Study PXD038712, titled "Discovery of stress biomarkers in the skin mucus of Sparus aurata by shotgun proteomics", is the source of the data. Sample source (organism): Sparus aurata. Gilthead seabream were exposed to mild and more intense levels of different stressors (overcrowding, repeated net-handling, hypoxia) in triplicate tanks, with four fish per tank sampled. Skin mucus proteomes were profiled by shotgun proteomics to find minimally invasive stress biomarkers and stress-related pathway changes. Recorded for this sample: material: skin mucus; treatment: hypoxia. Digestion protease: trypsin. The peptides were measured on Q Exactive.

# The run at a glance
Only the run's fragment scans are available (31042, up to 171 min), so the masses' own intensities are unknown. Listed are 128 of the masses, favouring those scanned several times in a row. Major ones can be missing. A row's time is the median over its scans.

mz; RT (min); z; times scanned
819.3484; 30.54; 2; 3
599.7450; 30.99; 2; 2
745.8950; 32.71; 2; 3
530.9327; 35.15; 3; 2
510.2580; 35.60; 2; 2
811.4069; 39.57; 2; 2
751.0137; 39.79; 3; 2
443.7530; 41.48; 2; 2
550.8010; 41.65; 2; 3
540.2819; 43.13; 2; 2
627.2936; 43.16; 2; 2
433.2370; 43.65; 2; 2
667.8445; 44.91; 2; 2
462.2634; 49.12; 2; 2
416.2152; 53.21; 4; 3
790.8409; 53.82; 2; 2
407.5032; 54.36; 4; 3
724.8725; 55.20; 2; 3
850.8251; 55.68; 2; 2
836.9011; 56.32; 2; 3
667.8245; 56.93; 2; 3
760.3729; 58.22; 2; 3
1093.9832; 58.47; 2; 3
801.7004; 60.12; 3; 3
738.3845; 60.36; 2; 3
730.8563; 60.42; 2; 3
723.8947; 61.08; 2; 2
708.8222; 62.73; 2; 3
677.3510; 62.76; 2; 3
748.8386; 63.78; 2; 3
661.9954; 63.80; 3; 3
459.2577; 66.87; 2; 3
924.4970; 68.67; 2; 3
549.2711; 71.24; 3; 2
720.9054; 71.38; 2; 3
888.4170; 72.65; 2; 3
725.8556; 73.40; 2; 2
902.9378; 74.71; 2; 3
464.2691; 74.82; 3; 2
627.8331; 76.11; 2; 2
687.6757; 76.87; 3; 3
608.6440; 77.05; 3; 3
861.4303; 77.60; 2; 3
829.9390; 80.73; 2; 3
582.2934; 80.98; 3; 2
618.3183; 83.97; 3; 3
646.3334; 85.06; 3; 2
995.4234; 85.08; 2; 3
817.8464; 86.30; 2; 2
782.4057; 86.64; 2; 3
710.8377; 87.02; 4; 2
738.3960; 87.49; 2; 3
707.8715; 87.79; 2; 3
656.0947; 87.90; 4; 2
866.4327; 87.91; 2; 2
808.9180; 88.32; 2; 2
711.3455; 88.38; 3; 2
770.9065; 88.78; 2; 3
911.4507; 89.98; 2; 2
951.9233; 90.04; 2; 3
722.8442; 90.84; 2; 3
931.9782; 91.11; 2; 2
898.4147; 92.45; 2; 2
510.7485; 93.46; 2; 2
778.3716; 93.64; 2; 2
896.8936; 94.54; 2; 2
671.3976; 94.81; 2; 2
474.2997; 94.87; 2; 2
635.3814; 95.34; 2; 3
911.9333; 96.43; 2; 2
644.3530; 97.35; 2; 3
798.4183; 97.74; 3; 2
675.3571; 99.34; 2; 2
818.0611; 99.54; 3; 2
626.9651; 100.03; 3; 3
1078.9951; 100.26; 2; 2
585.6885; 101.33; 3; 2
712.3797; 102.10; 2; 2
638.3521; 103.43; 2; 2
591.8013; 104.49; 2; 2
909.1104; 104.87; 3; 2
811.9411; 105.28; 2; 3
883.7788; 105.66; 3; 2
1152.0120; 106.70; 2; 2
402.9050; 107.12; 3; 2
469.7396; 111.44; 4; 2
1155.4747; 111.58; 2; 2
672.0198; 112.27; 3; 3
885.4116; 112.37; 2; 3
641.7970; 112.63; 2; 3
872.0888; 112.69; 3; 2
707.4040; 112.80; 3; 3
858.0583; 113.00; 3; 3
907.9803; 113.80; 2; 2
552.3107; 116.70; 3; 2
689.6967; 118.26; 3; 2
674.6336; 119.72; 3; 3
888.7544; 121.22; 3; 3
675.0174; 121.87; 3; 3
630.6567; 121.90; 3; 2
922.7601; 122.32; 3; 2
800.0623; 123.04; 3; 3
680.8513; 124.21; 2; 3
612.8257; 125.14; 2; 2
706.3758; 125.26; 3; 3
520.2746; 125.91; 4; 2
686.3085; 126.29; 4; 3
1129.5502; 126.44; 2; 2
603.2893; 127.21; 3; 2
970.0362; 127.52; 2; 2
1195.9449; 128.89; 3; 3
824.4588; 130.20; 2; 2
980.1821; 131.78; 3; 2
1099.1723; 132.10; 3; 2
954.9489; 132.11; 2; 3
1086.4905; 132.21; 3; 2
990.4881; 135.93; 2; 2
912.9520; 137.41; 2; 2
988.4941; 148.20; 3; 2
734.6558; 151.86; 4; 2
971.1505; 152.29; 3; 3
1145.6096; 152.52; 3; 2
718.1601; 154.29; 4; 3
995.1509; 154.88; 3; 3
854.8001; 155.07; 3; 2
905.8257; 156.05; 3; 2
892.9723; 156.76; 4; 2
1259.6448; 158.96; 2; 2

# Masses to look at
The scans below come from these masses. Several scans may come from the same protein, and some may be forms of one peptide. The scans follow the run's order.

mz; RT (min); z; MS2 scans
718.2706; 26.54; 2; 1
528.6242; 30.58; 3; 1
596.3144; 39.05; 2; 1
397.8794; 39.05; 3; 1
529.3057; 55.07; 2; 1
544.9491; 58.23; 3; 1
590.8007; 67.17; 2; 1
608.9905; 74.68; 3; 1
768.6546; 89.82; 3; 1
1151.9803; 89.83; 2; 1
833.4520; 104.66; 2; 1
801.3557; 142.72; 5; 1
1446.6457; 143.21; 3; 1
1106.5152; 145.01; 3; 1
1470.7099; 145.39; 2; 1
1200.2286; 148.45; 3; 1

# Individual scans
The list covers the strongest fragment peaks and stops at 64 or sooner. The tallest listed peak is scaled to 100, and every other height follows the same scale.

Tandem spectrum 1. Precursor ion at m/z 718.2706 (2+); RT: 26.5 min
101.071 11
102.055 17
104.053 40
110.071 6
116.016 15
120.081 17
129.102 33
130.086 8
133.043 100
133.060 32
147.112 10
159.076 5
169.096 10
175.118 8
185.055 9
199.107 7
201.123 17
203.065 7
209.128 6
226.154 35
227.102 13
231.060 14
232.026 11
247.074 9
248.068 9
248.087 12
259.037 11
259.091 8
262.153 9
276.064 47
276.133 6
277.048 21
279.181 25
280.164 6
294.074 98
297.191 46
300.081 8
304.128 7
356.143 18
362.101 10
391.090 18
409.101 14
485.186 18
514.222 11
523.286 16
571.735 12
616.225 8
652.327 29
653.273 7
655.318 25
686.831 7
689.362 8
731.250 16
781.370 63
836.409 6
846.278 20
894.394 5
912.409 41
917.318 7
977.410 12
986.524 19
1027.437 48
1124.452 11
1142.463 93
Peptide matches:
  KPAPEEEMDDC[+57.0215]D (0.99)
Matched peaks: 102.055 Imm-E | 104.053 Imm-M | 133.043 Imm-C(cam) | 169.096 int(PA) | 199.107 int(PE-CO) | 203.065 int(DD-CO) | 209.128 b2-NH3+ | 226.154 b2+ | 227.102 int(PE) | 231.060 int(DD) | 247.074 int(MD) | 259.091 int(EE) | 276.064 y2-H2O+ | 279.181 b3-H2O+ | 280.164 b3-NH3+ | 294.074 y2+ | 297.191 b3+ | 356.143 int(PEE) | 362.101 int(MDD) | 391.090 y3-H2O+ | 409.101 y3+ | 485.186 int(PEEE) | 514.222 b9++ | 523.286 b5+ | 571.735 b10++ | 616.225 int(PEEEM) | 652.327 b6+ | 653.273 int(PAPEEE) | 731.250 int(PEEEMD) | 781.370 b7+ | 894.394 b8-H2O+ | 912.409 b8+ | 1027.437 b9+ | 1124.452 b10-H2O+ | 1142.463 b10+

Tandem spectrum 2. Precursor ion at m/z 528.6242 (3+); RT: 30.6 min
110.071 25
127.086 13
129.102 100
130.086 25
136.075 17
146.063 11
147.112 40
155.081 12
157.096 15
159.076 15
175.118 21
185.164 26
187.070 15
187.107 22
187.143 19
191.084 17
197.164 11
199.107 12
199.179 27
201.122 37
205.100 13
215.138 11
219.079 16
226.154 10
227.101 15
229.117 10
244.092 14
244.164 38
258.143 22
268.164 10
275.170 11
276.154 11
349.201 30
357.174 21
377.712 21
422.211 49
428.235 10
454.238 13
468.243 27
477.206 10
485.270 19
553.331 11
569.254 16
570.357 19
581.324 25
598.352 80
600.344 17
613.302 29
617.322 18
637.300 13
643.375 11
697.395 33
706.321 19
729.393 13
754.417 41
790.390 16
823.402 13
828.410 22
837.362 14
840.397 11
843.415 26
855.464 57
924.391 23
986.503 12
Peptide matches:
  KIENIMTGPNNKPK (0.99)
Matched peaks: 129.102 y1-H2O+ | 130.086 y1-NH3+ | 147.112 y1+ | 226.154 y2-H2O+ | 244.164 y2+ | 349.201 y6++ | 357.174 int(IEN) | 377.712 y7++ | 428.235 y8++ | 454.238 int(PNNK) | 468.243 b4-NH3+ | 485.270 b4+ | 570.357 a5+ | 581.324 b5-NH3+ | 598.352 b5+ | 600.344 y5+ | 697.395 y6+ | 729.393 b6+ | 754.417 y7+ | 855.464 y8+ | 986.503 y9+

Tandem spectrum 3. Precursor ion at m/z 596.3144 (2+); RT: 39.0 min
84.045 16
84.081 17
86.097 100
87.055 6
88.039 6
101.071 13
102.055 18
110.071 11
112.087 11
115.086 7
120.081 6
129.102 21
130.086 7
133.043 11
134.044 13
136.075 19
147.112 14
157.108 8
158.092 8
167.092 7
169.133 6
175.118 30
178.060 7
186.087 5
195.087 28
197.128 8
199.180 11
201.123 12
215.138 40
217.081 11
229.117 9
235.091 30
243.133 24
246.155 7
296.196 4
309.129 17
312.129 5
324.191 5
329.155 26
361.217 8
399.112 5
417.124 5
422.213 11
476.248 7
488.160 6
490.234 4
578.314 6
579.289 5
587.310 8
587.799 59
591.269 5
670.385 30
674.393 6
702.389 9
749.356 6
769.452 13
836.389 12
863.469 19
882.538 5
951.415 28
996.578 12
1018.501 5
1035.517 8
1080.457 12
Peptide matches:
  RGDFLISNNR (0.90)
Matched peaks: 86.097 Imm-L/I | 87.055 Imm-N | 88.039 Imm-D | 112.087 Imm-R-NH3 | 120.081 Imm-F | 157.108 y1-H2O+ | 158.092 y1-NH3+ | 175.118 y1+ | 312.129 b3-NH3+ | 329.155 b3+ | 490.234 y4+ | 587.310 p-H2O++ | 587.799 p-NH3++ | 674.393 a6+ | 702.389 b6+ | 863.469 y7+ | 1035.517 y9+
Looks chimeric with: IEDSC[+57.0215]IDVSR (2+, m/z 597.28): 243.133 b2+ | 361.217 y3+ | 749.356 y6+ | 836.389 y7+ | 951.415 y8+ | 1080.457 y9+

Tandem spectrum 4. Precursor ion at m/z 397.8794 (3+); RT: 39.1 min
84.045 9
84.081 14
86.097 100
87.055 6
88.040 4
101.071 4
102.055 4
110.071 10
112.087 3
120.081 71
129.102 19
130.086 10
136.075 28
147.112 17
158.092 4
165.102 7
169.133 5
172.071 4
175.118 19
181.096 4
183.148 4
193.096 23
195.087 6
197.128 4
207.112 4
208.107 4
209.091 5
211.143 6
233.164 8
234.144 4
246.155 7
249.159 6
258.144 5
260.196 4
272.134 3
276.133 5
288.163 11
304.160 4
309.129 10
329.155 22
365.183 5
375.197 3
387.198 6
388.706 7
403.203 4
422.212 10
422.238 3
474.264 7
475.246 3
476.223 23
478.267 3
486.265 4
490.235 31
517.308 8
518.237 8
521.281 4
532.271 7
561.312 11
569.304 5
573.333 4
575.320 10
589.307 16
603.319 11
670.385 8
Same neutral mass as scan 3, at another charge and at about the same time. Shared peaks include that scan's b3+, y1+ and y4+.
Peptide matches:
  RGDFLISNNR (0.99)
Matched peaks: 86.097 Imm-L/I | 87.055 Imm-N | 88.040 Imm-D | 112.087 Imm-R-NH3 | 120.081 Imm-F | 158.092 y1-NH3+ | 175.118 y1+ | 272.134 y2-NH3+ | 329.155 b3+ | 403.203 y3+ | 476.223 b4+ | 490.235 y4+ | 561.312 a5+ | 589.307 b5+ | 603.319 y5+

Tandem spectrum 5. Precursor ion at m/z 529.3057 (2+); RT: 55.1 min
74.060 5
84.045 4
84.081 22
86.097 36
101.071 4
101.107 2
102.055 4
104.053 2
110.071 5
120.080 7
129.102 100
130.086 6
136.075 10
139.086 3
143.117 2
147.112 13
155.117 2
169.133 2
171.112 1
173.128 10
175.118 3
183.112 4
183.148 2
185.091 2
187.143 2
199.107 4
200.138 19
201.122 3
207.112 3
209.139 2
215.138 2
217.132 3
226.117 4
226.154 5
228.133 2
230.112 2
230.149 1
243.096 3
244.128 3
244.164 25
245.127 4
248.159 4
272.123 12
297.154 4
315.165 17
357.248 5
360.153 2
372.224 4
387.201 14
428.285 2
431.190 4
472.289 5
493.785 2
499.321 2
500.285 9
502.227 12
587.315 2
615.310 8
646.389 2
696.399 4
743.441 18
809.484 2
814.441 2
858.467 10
Peptide matches:
  AKDPFAALPK (0.99)
Matched peaks: 84.081 Imm-K-NH3 | 86.097 Imm-L/I | 101.107 Imm-K | 120.080 Imm-F | 129.102 y1-H2O+ | 130.086 y1-NH3+ | 147.112 y1+ | 183.112 b2-NH3+ | 200.138 b2+ | 226.154 y2-H2O+ | 244.164 y2+ | 297.154 b3-H2O+ | 315.165 b3+ | 357.248 y3+ | 360.153 int(DPF) | 372.224 y7++ | 387.201 int(PFAA) | 428.285 y4+ | 431.190 int(DPFA) | 493.785 y9++ | 499.321 y5+ | 500.285 int(PFAAL) | 646.389 y6+ | 743.441 y7+ | 814.441 b8+ | 858.467 y8+

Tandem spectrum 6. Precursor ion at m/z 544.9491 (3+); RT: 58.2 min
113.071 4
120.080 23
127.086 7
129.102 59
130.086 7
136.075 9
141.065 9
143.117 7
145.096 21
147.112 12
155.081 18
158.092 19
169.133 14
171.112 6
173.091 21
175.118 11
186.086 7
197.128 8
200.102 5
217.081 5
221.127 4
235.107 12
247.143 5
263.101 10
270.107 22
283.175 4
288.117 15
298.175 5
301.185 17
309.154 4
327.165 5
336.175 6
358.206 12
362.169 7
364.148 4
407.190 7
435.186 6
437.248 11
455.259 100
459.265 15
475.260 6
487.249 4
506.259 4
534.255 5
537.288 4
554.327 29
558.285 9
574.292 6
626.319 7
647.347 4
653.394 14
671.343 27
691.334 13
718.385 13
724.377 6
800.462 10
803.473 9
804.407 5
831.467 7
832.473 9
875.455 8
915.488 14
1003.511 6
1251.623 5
Peptide matches:
  NAPVTFQALSEGDRK (0.99)
Matched peaks: 120.080 Imm-F | 129.102 y1-H2O+ | 130.086 y1-NH3+ | 147.112 y1+ | 158.092 a2+ | 186.086 b2+ | 475.260 y4+ | 626.319 y11++ | 691.334 y6+ | 724.377 y13++ | 875.455 y8+ | 1003.511 y9+ | 1251.623 y11+

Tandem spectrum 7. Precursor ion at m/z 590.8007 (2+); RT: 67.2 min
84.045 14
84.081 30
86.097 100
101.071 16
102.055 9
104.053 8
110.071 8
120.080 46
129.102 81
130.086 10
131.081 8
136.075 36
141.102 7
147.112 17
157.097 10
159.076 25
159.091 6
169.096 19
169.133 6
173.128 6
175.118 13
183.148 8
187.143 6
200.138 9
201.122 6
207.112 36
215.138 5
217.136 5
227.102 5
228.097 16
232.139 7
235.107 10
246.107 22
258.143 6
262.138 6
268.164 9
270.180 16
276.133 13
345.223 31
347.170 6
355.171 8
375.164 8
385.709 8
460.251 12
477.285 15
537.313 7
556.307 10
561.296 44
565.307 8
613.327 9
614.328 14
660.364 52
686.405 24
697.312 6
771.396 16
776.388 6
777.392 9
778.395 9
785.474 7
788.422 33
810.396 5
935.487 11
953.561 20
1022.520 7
Peptide matches:
  TGSFQVTDLGR (0.99)
Matched peaks: 84.045 Imm-Q-NH3 | 86.097 Imm-L/I | 101.071 Imm-Q | 120.080 Imm-F | 131.081 a2+ | 159.076 b2+ | 173.128 int(VT-CO) | 175.118 y1+ | 201.122 int(VT) | 207.112 int(SF-CO) | 228.097 b3-H2O+ | 232.139 y2+ | 235.107 int(SF) | 246.107 b3+ | 276.133 int(FQ) | 345.223 y3+ | 375.164 b4-H2O+ | 385.709 y7-H2O++ | 460.251 y4+ | 561.296 y5+ | 660.364 y6+ | 771.396 y7-NH3+ | 788.422 y7+ | 935.487 y8+ | 1022.520 y9+

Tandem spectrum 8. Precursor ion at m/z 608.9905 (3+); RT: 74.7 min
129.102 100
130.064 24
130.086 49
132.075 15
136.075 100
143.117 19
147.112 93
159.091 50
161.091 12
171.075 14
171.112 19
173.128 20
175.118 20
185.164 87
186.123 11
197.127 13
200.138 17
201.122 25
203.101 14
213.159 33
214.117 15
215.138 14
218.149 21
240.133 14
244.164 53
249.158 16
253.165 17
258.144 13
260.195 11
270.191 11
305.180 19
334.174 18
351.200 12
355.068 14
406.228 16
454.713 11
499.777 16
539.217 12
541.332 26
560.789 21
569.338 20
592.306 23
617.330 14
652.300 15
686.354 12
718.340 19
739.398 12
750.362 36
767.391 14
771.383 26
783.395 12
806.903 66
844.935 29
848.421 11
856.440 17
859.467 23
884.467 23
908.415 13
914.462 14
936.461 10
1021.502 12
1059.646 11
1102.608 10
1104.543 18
Peptide matches:
  LVLHRENEEIWTSAK (0.99)
Matched peaks: 129.102 y1-H2O+ | 130.086 y1-NH3+ | 147.112 y1+ | 159.091 Imm-W | 185.164 a2+ | 200.138 y2-H2O+ | 201.122 y2-NH3+ | 213.159 b2+ | 218.149 y2+ | 305.180 y3+ | 406.228 y4+ | 560.789 b9++ | 592.306 y5+ | 617.330 b10++ | 750.362 y12++ | 806.903 y13++ | 856.440 y14++

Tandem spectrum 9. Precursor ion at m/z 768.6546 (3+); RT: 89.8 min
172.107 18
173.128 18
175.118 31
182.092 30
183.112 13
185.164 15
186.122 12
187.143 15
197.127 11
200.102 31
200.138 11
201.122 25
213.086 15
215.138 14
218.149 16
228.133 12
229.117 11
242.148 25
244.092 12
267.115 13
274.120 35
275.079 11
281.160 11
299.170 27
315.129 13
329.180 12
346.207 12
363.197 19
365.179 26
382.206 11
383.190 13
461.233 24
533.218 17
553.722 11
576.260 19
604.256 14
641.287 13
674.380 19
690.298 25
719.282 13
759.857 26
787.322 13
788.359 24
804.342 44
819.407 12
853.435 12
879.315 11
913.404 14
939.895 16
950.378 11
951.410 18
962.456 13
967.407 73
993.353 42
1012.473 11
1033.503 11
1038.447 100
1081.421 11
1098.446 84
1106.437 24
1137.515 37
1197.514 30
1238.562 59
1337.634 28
Peptide matches:
  LC[+57.0215]MQADC[+57.0215]NLVMYNNDDQAK selected as M+1 (0.99)
Matched peaks: 200.138 y2-H2O+ | 201.122 y2-NH3+ | 218.149 y2+ | 274.120 b2+ | 315.129 int(QAD) | 329.180 y3-NH3+ | 346.207 y3+ | 461.233 y4+ | 533.218 b4+ | 576.260 y5+ | 604.256 b5+ | 690.298 y6+ | 719.282 b6+ | 787.322 y7-NH3+ | 804.342 y7+ | 879.315 b7+ | 950.378 y8-NH3+ | 967.407 y8+ | 993.353 b8+ | 1081.421 y9-NH3+ | 1098.446 y9+ | 1106.437 b9+ | 1197.514 y10+

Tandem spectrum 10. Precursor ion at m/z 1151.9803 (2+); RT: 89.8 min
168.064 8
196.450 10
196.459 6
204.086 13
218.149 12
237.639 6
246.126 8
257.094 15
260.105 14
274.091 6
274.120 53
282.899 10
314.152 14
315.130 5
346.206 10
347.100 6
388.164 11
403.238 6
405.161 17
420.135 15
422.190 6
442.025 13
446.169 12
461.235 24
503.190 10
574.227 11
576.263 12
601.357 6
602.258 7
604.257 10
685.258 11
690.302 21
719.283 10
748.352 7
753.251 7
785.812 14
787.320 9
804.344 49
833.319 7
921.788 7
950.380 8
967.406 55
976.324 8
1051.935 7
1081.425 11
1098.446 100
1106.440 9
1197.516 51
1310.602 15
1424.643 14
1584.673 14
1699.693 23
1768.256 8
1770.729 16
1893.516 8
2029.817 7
Peptide matches:
  LC[+57.0215]MQADC[+57.0215]NLVMYNNDDQAK (0.99)
Matched peaks: 218.149 y2+ | 246.126 a2+ | 260.105 int(MQ) | 274.120 b2+ | 315.130 int(QAD) | 346.206 y3+ | 347.100 int(ADC[+57.0215]) | 388.164 int(C[+57.0215]NL) | 405.161 b3+ | 420.135 int(C[+57.0215]MQ) | 446.169 int(MQAD) | 461.235 y4+ | 503.190 int(DC[+57.0215]NL) | 576.263 y5+ | 604.257 b5+ | 690.302 y6+ | 719.283 b6+ | 787.320 y7-NH3+ | 804.344 y7+ | 950.380 y8-NH3+ | 967.406 y8+ | 976.324 b8-NH3+ | 1081.425 y9-NH3+ | 1098.446 y9+ | 1106.440 b9+ | 1197.516 y10+ | 1310.602 y11+ | 1424.643 y12+ | 1584.673 y13+ | 1699.693 y14+ | 1770.729 y15+ | 2029.817 y17+

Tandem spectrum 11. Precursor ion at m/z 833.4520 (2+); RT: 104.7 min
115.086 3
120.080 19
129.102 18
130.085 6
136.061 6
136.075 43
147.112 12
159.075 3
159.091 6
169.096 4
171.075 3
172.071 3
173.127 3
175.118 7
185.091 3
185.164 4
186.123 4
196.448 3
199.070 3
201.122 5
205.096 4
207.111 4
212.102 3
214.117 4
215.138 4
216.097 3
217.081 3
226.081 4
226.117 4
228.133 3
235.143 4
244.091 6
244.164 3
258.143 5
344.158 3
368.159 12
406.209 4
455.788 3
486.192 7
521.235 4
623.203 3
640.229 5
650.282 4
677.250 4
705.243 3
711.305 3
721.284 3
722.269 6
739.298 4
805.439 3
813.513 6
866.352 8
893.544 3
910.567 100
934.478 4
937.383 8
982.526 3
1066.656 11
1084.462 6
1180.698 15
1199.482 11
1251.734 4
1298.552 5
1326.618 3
Peptide matches:
  GNENANGVPPITLLTR (0.90)
Matched peaks: 172.071 b2+ | 175.118 y1+ | 455.788 y8++ | 486.192 b5+ | 640.229 b7-NH3+ | 739.298 b8-NH3+ | 813.513 y7+ | 893.544 y8-NH3+ | 910.567 y8+ | 1066.656 y10+ | 1180.698 y11+ | 1251.734 y12+

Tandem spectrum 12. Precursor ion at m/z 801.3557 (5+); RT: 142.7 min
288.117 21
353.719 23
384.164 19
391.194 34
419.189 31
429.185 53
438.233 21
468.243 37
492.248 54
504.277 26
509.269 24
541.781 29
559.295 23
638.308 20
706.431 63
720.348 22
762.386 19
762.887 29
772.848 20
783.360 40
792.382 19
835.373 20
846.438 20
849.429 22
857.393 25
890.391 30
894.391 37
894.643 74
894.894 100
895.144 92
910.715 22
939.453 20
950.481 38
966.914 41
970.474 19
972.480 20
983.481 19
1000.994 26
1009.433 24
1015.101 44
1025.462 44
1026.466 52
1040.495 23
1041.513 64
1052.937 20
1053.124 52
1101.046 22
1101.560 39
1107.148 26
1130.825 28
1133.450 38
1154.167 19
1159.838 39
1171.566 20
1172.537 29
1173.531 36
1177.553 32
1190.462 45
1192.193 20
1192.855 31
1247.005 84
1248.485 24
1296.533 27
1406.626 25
Peptide matches:
  NGAWPSAYLSVQHVIDC[+57.0215]GDAGTC[+57.0215]HGGDHTGVWEYASK (0.90)
Matched peaks: 419.189 int(PSAY) | 429.185 b4+ | 468.243 y4+ | 783.360 y6+ | 939.453 y8+ | 966.914 y18++ | 1015.101 y28+++ | 1040.495 y9+ | 1052.937 y20++ | 1107.148 y30+++ | 1130.825 y31+++ | 1159.838 y32+++ | 1177.553 y10+ | 1190.462 y22++ | 1192.193 y33+++ | 1247.005 y23++ | 1296.533 y24++ | 1406.626 y13+

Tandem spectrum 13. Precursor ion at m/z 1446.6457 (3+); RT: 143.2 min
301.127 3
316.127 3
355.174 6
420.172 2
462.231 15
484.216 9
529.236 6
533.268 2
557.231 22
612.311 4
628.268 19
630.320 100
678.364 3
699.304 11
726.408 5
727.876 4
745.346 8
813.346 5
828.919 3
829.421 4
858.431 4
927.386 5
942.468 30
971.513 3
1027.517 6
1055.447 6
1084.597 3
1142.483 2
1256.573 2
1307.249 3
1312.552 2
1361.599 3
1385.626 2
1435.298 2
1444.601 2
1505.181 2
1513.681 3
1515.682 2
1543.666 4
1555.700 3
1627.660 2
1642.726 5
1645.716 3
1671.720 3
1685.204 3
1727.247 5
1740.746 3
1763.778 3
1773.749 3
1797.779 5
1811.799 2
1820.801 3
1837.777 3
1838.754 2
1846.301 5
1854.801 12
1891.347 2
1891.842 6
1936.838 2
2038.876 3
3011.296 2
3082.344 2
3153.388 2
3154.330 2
Peptide matches: not identified

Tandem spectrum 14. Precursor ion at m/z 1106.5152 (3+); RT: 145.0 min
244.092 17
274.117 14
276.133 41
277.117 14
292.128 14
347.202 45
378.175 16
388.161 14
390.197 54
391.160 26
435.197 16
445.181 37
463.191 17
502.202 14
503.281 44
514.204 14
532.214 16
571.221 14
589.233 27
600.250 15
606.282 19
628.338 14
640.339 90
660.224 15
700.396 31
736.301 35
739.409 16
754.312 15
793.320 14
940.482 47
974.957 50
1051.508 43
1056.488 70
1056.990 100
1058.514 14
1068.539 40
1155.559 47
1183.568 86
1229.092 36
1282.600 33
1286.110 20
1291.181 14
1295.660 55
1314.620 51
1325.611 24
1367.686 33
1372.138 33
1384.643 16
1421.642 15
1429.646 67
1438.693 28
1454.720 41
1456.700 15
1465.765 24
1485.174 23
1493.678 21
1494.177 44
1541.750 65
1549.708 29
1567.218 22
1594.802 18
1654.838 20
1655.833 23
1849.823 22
Peptide matches:
  AIFQDDGNFVVYGWRPLWTSETEGSDATR (0.90)
Matched peaks: 347.202 y3+ | 391.160 int(FQD) | 606.282 y6+ | 974.957 y17++ | 1056.488 y18++ | 1056.990 y18++ isotope | 1155.559 y20++ | 1229.092 y21++ | 1286.110 y22++ | 1314.620 y23++ | 1372.138 y24++ | 1429.646 y25++ | 1485.174 y26-NH3++ | 1493.678 y26++ | 1494.177 y26++ isotope | 1549.708 y14+ | 1567.218 y27++

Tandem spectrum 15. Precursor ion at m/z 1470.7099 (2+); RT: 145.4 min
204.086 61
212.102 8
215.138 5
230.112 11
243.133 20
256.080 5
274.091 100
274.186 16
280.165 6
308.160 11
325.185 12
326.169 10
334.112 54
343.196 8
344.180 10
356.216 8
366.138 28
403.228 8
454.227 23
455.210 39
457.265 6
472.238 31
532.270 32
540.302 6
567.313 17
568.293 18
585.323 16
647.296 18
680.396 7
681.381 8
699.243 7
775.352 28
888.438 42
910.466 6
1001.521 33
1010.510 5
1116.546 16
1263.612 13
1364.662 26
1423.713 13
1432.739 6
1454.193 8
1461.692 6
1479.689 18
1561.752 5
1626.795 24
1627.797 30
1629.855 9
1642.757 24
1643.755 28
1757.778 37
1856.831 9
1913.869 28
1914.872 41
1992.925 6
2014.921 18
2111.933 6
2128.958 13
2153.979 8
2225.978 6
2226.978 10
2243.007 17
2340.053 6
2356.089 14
Peptide matches:
  QTLEILNNTGVDYDTFDILQDEEVR (0.99)
Matched peaks: 212.102 b2-H2O+ | 215.138 int(TL) | 230.112 b2+ | 243.133 int(LE) | 274.186 y2+ | 325.185 b3-H2O+ | 326.169 b3-NH3+ | 343.196 b3+ | 344.180 int(TLE) | 356.216 int(LEI) | 403.228 y3+ | 454.227 b4-H2O+ | 455.210 b4-NH3+ | 457.265 int(TLEI) | 472.238 b4+ | 532.270 y4+ | 567.313 b5-H2O+ | 568.293 b5-NH3+ | 585.323 b5+ | 647.296 y5+ | 680.396 b6-H2O+ | 681.381 b6-NH3+ | 775.352 y6+ | 888.438 y7+ | 1001.521 y8+ | 1010.510 b9-NH3+ | 1116.546 y9+ | 1263.612 y10+ | 1364.662 y11+ | 1461.692 p-H2O++ | 1479.689 y12+ | 1642.757 y13+ | 1643.755 y13+ isotope | 1757.778 y14+ | 1856.831 y15+ | 1913.869 y16+ | 1914.872 y16+ isotope | 2014.921 y17+ | 2111.933 y18-NH3+ | 2128.958 y18+ | 2225.978 y19-NH3+ | 2226.978 y19-NH3+ isotope | 2243.007 y19+ | 2356.089 y20+

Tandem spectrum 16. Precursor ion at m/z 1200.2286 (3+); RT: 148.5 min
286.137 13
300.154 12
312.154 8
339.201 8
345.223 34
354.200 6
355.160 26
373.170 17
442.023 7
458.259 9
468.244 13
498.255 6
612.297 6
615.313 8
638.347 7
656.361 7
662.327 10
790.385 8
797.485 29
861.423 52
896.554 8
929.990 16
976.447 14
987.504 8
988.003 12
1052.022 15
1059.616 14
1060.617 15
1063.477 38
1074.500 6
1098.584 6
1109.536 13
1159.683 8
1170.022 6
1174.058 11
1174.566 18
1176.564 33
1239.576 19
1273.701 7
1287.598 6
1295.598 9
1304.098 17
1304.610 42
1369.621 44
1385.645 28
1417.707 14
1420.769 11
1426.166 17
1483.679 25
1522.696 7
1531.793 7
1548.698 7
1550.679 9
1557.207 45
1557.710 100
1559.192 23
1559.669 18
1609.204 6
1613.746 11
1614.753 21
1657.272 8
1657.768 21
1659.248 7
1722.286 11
Peptide matches:
  GVESIFDIMEMEDEDRTALLQLSDAQMADVAR (0.99)
Matched peaks: 286.137 b3+ | 345.223 y3+ | 355.160 b4-H2O+ | 373.170 b4+ | 468.244 b5-H2O+ | 615.313 b6-H2O+ | 662.327 y6+ | 790.385 y7+ | 861.423 b8+ | 929.990 y17++ | 976.447 y9+ | 987.504 y18++ | 988.003 y18++ isotope | 1052.022 y19++ | 1063.477 y10+ | 1109.536 y20++ | 1174.058 y21++ | 1174.566 y21++ isotope | 1176.564 y11+ | 1239.576 y22++ | 1287.598 y12-NH3+ | 1295.598 y23-NH3++ | 1304.098 y23++ | 1304.610 y12+ | 1369.621 b24++ | 1417.707 y13+ | 1426.166 y25++ | 1483.679 y26++ | 1548.698 y27-NH3++ | 1557.207 y27++ | 1557.710 y27++ isotope | 1613.746 y28++ | 1657.272 y29++ | 1657.768 y29++ isotope

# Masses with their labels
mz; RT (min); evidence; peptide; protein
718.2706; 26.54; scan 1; KPAPEEEMDDC[+57.0215]D; EEF1G
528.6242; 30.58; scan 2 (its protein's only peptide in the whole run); KIENIMTGPNNKPK; PPIH (rests on one peptide)
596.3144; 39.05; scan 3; RGDFLISNNR; Lectin-like (A0A671XZN5)
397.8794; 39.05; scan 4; RGDFLISNNR; Lectin-like (A0A671XZN5)
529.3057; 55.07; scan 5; AKDPFAALPK; EEF1G
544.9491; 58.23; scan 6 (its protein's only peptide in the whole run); NAPVTFQALSEGDRK; OPHN1 (rests on one peptide)
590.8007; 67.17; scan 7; TGSFQVTDLGR; SNRNP200
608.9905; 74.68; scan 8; LVLHRENEEIWTSAK; Lectin-like (A0A671XZN5)
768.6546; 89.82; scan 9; LC[+57.0215]MQADC[+57.0215]NLVMYNNDDQAK selected as M+1; Lectin-like (A0A671XZN5)
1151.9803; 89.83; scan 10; LC[+57.0215]MQADC[+57.0215]NLVMYNNDDQAK; Lectin-like (A0A671XZN5)
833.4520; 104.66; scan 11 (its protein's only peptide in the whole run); GNENANGVPPITLLTR; SUPT16H (rests on one peptide)
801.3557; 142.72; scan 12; NGAWPSAYLSVQHVIDC[+57.0215]GDAGTC[+57.0215]HGGDHTGVWEYASK; CTSZ
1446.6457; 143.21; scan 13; no label; -
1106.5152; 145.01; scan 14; AIFQDDGNFVVYGWRPLWTSETEGSDATR; Lectin-like (A0A671XZN5)
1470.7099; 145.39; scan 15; QTLEILNNTGVDYDTFDILQDEEVR; GLRX3
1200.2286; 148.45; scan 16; GVESIFDIMEMEDEDRTALLQLSDAQMADVAR; SNRNP200

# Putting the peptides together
- Scans 1 and 5: 2 peptides of Eukaryotic translation elongation factor 1 gamma (EEF1G, A0A671VRJ6). These scans cover residues 256-267 and 276-285 of its 429 residues.
- Scans 3, 4, 8, 9, 10 and 14: 4 peptides of Lectin-like (LOC115570441, A0A671XZN5). These scans cover residues 14-23, 27-74 and 97-111 of its 116 residues.
- Scans 7 and 16: 2 peptides of U5 small nuclear ribonucleoprotein 200 kDa helicase (SNRNP200, A0A671XRR3). These scans cover residues 974-984 and 1976-2007 of its 2136 residues.